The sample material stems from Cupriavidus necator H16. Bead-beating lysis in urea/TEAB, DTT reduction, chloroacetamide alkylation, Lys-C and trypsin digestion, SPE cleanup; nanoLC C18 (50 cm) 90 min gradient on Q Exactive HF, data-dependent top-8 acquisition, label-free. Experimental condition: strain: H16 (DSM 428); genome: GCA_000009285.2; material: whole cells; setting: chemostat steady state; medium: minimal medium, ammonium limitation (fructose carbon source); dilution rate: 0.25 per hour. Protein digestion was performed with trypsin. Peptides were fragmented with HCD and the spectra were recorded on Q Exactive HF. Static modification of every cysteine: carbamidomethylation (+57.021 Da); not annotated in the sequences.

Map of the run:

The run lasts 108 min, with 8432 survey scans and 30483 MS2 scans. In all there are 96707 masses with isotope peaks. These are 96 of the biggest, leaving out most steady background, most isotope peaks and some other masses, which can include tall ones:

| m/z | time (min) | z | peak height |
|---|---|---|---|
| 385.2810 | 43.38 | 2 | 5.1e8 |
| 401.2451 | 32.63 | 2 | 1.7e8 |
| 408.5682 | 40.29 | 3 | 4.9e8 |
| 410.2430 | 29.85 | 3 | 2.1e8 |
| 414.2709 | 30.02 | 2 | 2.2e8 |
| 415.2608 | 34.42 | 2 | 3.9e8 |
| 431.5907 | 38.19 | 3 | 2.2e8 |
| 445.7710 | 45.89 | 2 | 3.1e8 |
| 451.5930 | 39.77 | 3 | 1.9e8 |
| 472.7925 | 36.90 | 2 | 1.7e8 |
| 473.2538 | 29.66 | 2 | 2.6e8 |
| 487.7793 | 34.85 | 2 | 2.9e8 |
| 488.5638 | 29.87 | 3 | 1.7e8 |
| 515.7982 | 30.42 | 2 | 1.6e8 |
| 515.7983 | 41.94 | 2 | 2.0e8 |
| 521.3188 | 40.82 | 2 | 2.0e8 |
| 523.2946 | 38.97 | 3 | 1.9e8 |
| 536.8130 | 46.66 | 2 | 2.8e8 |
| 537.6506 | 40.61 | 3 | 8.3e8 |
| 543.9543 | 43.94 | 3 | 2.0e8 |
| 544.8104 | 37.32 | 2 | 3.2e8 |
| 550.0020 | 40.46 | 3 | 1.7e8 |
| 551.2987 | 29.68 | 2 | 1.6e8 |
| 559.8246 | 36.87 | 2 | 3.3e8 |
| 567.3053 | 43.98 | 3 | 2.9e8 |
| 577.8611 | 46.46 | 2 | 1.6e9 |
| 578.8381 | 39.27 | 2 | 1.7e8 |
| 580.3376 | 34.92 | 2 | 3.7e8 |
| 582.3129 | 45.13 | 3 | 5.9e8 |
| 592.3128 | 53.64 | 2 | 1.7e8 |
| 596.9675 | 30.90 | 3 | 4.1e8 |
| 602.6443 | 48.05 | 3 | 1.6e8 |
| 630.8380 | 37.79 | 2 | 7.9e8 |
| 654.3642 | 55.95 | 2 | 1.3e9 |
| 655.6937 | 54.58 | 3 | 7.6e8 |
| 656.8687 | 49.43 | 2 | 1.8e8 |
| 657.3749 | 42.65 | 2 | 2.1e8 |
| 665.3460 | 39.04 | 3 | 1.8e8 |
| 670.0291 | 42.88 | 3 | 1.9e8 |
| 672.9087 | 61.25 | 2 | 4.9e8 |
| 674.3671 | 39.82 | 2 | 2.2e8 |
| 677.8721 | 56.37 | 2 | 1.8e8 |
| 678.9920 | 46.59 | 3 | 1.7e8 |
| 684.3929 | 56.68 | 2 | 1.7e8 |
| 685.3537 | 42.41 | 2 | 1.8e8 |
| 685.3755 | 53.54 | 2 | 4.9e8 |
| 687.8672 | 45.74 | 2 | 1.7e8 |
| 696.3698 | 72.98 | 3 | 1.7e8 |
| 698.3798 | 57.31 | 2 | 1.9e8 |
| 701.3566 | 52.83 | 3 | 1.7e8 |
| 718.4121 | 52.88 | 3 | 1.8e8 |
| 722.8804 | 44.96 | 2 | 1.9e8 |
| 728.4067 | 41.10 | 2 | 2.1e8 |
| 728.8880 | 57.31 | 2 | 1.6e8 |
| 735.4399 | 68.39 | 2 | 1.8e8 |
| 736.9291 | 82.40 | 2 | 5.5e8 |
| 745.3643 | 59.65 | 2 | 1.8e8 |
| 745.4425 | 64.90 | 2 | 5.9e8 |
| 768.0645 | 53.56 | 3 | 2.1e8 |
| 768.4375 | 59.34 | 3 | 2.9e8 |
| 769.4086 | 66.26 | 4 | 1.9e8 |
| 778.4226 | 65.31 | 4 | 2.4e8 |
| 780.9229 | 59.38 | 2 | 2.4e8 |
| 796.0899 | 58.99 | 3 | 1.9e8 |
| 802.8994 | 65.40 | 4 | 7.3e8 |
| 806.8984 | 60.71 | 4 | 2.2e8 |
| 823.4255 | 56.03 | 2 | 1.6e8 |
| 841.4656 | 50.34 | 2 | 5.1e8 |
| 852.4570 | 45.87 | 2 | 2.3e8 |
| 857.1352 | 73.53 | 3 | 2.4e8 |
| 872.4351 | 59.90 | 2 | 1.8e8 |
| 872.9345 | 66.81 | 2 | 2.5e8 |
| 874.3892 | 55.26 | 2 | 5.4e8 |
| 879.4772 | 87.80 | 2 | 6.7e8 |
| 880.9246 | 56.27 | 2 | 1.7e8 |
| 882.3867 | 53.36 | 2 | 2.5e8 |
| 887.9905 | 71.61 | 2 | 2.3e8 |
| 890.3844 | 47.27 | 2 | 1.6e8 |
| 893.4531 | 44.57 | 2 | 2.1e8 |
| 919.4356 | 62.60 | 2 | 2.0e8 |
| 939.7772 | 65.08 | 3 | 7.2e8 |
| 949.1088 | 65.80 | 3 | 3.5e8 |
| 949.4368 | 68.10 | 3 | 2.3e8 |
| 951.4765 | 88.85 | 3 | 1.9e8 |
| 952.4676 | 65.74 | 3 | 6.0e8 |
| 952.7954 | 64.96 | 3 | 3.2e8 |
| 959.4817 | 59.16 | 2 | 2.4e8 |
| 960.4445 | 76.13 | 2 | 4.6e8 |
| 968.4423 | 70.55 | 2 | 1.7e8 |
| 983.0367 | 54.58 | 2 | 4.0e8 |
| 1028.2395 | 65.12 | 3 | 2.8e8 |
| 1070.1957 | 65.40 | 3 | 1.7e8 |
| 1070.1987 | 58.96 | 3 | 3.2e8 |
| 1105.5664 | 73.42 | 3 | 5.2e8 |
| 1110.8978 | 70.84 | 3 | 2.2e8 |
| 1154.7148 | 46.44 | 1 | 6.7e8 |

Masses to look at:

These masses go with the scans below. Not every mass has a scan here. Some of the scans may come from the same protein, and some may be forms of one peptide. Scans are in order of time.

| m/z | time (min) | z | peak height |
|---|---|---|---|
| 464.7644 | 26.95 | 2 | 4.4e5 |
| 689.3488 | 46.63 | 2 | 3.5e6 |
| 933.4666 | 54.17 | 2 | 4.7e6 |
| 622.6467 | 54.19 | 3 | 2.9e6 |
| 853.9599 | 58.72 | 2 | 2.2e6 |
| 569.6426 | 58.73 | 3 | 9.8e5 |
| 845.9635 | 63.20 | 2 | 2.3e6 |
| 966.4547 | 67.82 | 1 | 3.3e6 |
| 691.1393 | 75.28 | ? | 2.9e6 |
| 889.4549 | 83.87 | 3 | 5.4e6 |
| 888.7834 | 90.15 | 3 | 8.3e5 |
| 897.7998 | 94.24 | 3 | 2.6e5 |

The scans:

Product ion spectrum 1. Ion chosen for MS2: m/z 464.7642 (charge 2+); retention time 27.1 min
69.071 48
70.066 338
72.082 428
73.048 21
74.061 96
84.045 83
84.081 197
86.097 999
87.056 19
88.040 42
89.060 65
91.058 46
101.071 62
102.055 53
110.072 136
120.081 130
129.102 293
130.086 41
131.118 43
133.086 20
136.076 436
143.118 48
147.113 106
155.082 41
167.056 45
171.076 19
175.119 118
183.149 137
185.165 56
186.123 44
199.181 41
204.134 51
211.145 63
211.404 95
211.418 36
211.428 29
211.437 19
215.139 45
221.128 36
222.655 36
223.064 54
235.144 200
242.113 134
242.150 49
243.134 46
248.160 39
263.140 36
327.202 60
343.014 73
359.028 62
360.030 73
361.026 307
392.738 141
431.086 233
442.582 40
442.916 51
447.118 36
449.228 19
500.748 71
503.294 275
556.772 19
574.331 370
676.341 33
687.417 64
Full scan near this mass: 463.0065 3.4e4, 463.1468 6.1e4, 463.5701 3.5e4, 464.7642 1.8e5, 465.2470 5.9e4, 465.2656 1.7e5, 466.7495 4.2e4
Hits:
1) SGPLAGVTAR [99%]
From: Thiol peroxidase (tpx, Q0K6X1)
Peaks accounted for:
mz,ion
70.066,immonium P
72.082,immonium V
74.061,immonium T
86.097,immonium L/I
155.082,int GP
175.119,y1
183.149,int PL-CO
211.145,int PL
242.113,b3
242.150,int LAG
392.738,y8(2+)
503.294,y5
574.331,y6
687.417,y7

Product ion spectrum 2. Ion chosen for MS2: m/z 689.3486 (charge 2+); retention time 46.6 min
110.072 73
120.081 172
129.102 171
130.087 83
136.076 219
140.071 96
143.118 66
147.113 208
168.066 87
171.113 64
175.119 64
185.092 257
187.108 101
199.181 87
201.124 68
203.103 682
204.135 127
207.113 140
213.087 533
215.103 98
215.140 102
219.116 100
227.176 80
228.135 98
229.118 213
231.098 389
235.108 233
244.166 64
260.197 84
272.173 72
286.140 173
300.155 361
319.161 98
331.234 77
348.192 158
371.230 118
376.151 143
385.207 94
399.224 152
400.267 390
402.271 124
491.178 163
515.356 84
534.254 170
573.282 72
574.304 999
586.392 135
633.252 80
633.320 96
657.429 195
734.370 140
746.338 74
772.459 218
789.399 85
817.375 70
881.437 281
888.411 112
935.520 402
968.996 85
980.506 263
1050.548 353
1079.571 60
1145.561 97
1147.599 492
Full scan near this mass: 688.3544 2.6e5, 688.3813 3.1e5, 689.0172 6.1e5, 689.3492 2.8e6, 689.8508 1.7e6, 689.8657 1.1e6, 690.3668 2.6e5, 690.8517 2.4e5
Hits:
1) TEPDYDAALAALK [99%]
From: Thiol peroxidase (tpx, Q0K6X1)
Peaks accounted for:
mz,ion
129.102,y1-H2O
130.087,y1-NH3
136.076,immonium Y
147.113,y1
203.103,a2
213.087,b2-H2O
231.098,b2
260.197,y2
300.155,a3
331.234,y3
376.151,int PDY
402.271,y4
491.178,int PDYD
515.356,y5
574.304,y11(2+)
586.392,y6
633.252,int PDYDAA
657.429,y7
772.459,y8
935.520,y9
1050.548,y10
1147.599,y11

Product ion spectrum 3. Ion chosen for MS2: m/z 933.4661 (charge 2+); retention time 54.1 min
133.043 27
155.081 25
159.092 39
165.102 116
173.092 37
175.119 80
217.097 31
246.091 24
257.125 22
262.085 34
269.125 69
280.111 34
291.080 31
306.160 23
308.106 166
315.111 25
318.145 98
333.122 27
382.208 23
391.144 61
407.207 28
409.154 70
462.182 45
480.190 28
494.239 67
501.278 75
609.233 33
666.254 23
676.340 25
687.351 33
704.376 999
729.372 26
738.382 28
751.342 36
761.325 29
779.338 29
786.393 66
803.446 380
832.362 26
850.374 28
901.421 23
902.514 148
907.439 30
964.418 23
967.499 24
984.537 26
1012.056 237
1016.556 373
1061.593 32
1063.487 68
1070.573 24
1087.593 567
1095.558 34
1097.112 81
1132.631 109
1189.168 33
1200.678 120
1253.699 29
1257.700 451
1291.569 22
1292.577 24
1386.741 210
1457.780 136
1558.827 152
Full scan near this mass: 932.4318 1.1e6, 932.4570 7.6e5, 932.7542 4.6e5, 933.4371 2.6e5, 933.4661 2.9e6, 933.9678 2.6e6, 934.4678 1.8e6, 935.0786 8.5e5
Hits:
1) FCTAEGLANVVPLSTMR [99%]
From: Thiol peroxidase (tpx, Q0K6X1)
Peaks accounted for:
mz,ion
133.043,immonium C(cam)
155.081,int TA-H2O
173.092,int TA
175.119,y1
262.085,int CT
280.111,a2
306.160,y2
308.106,b2
315.111,int CTA-H2O
333.122,int CTA
391.144,b3-H2O
407.207,y3
409.154,b3
462.182,b4-H2O
480.190,b4
494.239,y4
609.233,b5
666.254,b6
687.351,y6-NH3
704.376,y6
751.342,a7
761.325,b7-H2O
779.338,b7
803.446,y7
832.362,b8-H2O
850.374,b8
902.514,y8
964.418,b9
1016.556,y9
1063.487,b10
1070.573,y10-NH3
1087.593,y10
1200.678,y11
1257.700,y12
1386.741,y13
1457.780,y14
1558.827,y15

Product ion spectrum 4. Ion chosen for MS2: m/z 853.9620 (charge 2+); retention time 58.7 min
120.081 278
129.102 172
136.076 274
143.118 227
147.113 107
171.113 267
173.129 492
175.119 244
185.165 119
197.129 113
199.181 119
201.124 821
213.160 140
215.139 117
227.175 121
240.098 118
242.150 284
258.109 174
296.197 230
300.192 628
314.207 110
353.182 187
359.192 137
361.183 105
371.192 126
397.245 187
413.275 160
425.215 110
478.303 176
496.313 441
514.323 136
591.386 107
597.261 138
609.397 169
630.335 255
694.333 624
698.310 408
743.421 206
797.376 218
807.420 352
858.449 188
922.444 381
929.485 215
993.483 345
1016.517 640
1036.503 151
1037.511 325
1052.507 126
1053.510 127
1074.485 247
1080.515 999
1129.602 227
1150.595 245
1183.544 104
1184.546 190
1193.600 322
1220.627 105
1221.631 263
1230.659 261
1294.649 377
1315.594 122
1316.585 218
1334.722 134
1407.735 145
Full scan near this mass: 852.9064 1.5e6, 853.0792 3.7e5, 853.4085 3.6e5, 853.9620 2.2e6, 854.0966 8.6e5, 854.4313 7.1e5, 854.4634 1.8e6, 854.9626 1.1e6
Hits:
1) TVVLTISADLPFAM[Oxidation]GR [99%]
From: Thiol peroxidase (tpx, Q0K6X1)
Peaks accounted for:
mz,ion
120.081,immonium F
173.129,a2
175.119,y1
185.165,int VL-CO
197.129,int LT-H2O
201.124,b2
213.160,int VL
215.139,int LT
296.197,int VLT-H2O
300.192,b3
314.207,int VLT
413.275,b4
496.313,b5-H2O
514.323,b5
609.397,b6-H2O
630.335,y6-CH4SO
694.333,y6
743.421,y7-CH4SO
807.420,y7
858.449,y8-CH4SO
922.444,y8
929.485,y9-CH4SO
993.483,y9
1016.517,y10-CH4SO
1080.515,y10
1129.602,y11-CH4SO
1193.600,y11
1294.649,y12
1407.735,y13

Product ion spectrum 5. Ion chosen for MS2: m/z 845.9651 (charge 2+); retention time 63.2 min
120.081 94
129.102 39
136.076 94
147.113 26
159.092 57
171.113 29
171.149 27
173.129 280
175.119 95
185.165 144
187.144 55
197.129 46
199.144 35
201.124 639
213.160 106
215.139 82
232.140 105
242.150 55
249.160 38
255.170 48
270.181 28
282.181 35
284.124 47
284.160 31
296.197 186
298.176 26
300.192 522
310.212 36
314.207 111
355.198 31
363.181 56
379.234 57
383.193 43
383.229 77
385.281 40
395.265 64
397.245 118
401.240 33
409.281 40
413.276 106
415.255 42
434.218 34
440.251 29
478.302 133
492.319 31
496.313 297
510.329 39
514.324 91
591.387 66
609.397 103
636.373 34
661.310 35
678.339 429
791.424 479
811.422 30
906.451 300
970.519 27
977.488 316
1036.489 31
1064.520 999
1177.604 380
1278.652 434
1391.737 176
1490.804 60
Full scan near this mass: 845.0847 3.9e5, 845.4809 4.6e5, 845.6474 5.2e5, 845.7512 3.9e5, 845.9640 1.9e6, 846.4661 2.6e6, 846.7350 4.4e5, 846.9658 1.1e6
Relative to scan 4, the neutral mass is about 15.99 Da lighter. The peaks in common include that scan's b2, b3, b4, b5 and y1. Moved by the same mass: scan 4's y6 to 678.339, y7 to 791.424, y8 to 906.451, y9 to 977.488, y10 to 1064.520.
Hits:
1) TVVLTISADLPFAMGR [99%]
From: Thiol peroxidase (tpx, Q0K6X1)
Peaks accounted for:
mz,ion
120.081,immonium F
171.149,int VV-CO
173.129,a2
175.119,y1
185.165,int VL-CO
187.144,int LT-CO
197.129,int LT-H2O
199.144,int VV
201.124,b2
213.160,int VL
215.139,int LT
232.140,y2
282.181,b3-H2O
296.197,int VLT-H2O
300.192,b3
314.207,int VLT
363.181,y3
385.281,a4
395.265,b4-H2O
413.276,b4
415.255,int LTIS
434.218,y4
496.313,b5-H2O
514.324,b5
609.397,b6-H2O
661.310,y6-NH3
678.339,y6
791.424,y7
906.451,y8
977.488,y9
1064.520,y10
1177.604,y11
1278.652,y12
1391.737,y13
1490.804,y14

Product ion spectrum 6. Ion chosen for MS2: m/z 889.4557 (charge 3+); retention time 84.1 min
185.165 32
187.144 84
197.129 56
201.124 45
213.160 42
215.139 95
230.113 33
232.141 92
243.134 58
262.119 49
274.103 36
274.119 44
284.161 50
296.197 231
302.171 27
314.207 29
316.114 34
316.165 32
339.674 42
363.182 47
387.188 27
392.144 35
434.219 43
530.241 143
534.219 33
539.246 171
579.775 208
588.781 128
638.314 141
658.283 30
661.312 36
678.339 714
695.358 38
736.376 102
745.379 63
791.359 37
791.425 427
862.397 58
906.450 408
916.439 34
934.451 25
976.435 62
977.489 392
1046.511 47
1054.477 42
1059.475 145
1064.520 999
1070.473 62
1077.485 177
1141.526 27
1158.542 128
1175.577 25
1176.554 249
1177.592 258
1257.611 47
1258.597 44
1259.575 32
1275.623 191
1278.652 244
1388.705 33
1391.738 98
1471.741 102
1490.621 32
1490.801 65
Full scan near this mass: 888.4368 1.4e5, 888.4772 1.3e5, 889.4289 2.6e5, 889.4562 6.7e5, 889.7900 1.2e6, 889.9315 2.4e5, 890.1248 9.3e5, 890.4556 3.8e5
Compared with scan 5, the neutral mass is about 975.43 Da heavier. Shared peaks include that scan's y6, y7, y8, y9, y10, y12, y13 and y14. Shifted by that mass: scan 5's b2 to 1176.554 (b12 here), b3 to 1275.623 (b13 here), b4 to 1388.705 (b14 here).
Hits:
1) FN[Deamidated]EAASGLANTVVLTISADLPFAMGR [70%]
From: Thiol peroxidase (tpx, Q0K6X1), if the peptide is right
Peaks accounted for:
mz,ion
185.165,int VL-CO
187.144,int LT-CO
197.129,int LT-H2O
201.124,int TV
213.160,int VL
215.139,int LT
230.113,int AAS
232.141,y2
274.103,int SAD
284.161,int TIS-H2O
296.197,int VLT-H2O
302.171,int TIS
314.207,int VLT
316.114,int N[Deamidated]EA
316.165,int PFA
339.674,y6(2+)
363.182,y3
387.188,int ISAD
392.144,b3
434.219,y4
534.219,b5
661.312,y6-NH3
678.339,y6
791.359,b8
791.425,y7
862.397,b9
906.450,y8
976.435,b10
977.489,y9
1046.511,y10-H2O
1059.475,b11-H2O
1064.520,y10
1077.485,b11
1158.542,b12-H2O
1176.554,b12
1257.611,b13-H2O
1258.597,b13-NH3
1275.623,b13
1278.652,y12
1388.705,b14
1391.738,y13
1471.741,b15-H2O
1490.801,y14

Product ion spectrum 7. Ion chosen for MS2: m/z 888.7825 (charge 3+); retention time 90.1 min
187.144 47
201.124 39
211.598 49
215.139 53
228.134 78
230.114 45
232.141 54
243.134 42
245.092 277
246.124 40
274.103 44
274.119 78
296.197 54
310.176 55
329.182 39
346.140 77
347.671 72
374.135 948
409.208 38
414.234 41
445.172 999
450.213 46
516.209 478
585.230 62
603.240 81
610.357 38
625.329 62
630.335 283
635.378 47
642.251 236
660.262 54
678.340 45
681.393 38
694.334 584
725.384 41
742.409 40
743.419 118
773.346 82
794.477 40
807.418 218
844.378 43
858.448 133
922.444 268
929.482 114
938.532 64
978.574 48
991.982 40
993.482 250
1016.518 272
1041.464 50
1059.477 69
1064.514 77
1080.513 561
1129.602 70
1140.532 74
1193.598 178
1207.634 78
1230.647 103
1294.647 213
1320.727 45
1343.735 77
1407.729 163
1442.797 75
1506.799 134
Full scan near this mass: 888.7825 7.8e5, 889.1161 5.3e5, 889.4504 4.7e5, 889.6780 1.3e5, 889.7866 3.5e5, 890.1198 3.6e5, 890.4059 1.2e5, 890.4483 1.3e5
Relative to scan 4, this peptide measures about 957.42 Da heavier. The peaks in common include scan 4's y6, y7, y8, y9, y10, y11, y12 and y13.
Hits:
1) FN[Ammonia-loss]EAASGLANTVVLTISADLPFAM[Oxidation]GR [75%]
From: Thiol peroxidase (tpx, Q0K6X1), if the peptide is right
Peaks accounted for:
mz,ion
187.144,int LT-CO
201.124,int TV
215.139,int LT
230.114,int AAS
232.141,y2
245.092,b2
274.103,int SAD
329.182,int ASGL
346.140,a3
347.671,y6(2+)
374.135,b3
414.234,int NTVV
445.172,b4
450.213,y4
516.209,b5
585.230,b6-H2O
603.240,b6
630.335,y6-CH4SO
642.251,b7-H2O
660.262,b7
694.334,y6
743.419,y7-CH4SO
773.346,b8
807.418,y7
844.378,b9
858.448,y8-CH4SO
922.444,y8
929.482,y9-CH4SO
993.482,y9
1016.518,y10-CH4SO
1041.464,b11-H2O
1059.477,b11
1080.513,y10
1129.602,y11-CH4SO
1140.532,b12-H2O
1193.598,y11
1230.647,y12-CH4SO
1294.647,y12
1343.735,y13-CH4SO
1407.729,y13
1442.797,y14-CH4SO
1506.799,y14

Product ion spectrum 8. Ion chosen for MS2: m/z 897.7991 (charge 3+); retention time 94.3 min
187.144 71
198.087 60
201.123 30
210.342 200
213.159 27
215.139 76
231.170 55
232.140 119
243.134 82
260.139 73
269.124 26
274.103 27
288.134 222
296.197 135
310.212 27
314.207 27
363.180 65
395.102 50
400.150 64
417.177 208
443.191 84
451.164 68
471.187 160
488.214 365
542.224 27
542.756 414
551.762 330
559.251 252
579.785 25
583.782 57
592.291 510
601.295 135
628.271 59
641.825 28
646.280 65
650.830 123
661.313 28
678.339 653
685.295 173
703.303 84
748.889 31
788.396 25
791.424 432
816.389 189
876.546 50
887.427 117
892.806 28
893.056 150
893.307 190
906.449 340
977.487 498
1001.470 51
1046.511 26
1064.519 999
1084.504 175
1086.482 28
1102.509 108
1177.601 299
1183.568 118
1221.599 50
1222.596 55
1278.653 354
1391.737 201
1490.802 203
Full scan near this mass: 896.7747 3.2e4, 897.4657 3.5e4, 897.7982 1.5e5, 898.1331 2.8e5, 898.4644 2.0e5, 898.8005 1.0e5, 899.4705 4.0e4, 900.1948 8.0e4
Against scan 5, the neutral mass is about 1000.46 Da heavier. The peaks in common include that scan's y7, y8, y9, y10, y11, y12, y13 and y14.
Hits:
1) [Delta:H(2)C(2)]-FNEAASGLANTVVLTISADLPFAMGR [85%]
From: Thiol peroxidase (tpx, Q0K6X1)
Peaks accounted for:
mz,ion
187.144,int LT-CO
201.123,int TV
213.159,int VL
215.139,int LT
232.140,y2
260.139,a2
274.103,int SAD
288.134,b2
296.197,int VLT-H2O
314.207,int VLT
363.180,y3
400.150,b3-NH3
417.177,b3
471.187,b4-NH3
488.214,b4
542.224,b5-NH3
559.251,b5
628.271,b6-H2O
646.280,b6
661.313,y6-NH3
678.339,y6
685.295,b7-H2O
703.303,b7
788.396,a8
791.424,y7
816.389,b8
887.427,b9
906.449,y8
977.487,y9
1001.470,b10
1046.511,y10-H2O
1064.519,y10
1084.504,b11-H2O
1102.509,b11
1177.601,y11
1183.568,b12-H2O
1278.653,y12
1391.737,y13
1490.802,y14

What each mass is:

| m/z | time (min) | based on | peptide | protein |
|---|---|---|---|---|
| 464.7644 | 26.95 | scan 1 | SGPLAGVTAR | tpx |
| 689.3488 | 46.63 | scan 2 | TEPDYDAALAALK | tpx |
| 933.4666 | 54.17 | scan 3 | FCTAEGLANVVPLSTMR | tpx |
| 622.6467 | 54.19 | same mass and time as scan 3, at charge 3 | FCTAEGLANVVPLSTMR | tpx |
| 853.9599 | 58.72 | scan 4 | TVVLTISADLPFAM[Oxidation]GR | tpx |
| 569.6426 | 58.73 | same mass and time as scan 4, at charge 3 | TVVLTISADLPFAM[Oxidation]GR | tpx |
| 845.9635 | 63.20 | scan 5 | TVVLTISADLPFAMGR | tpx |
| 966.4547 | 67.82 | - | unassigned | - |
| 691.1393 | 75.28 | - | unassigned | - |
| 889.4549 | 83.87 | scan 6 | FN[Deamidated]EAASGLANTVVLTISADLPFAMGR (uncertain) | tpx, if the peptide is right |
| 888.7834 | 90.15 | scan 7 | FN[Ammonia-loss]EAASGLANTVVLTISADLPFAM[Oxidation]GR (uncertain) | tpx, if the peptide is right |
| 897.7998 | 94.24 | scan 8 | [Delta:H(2)C(2)]-FNEAASGLANTVVLTISADLPFAMGR | tpx |

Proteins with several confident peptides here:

- Scans 1, 2, 3, 4, 5 and 8: 5 peptides of Thiol peroxidase (tpx, Q0K6X1). These scans cover residues 67-109, 123-132 and 154-166 of its 166 residues. Scans 6 and 7 may belong here too.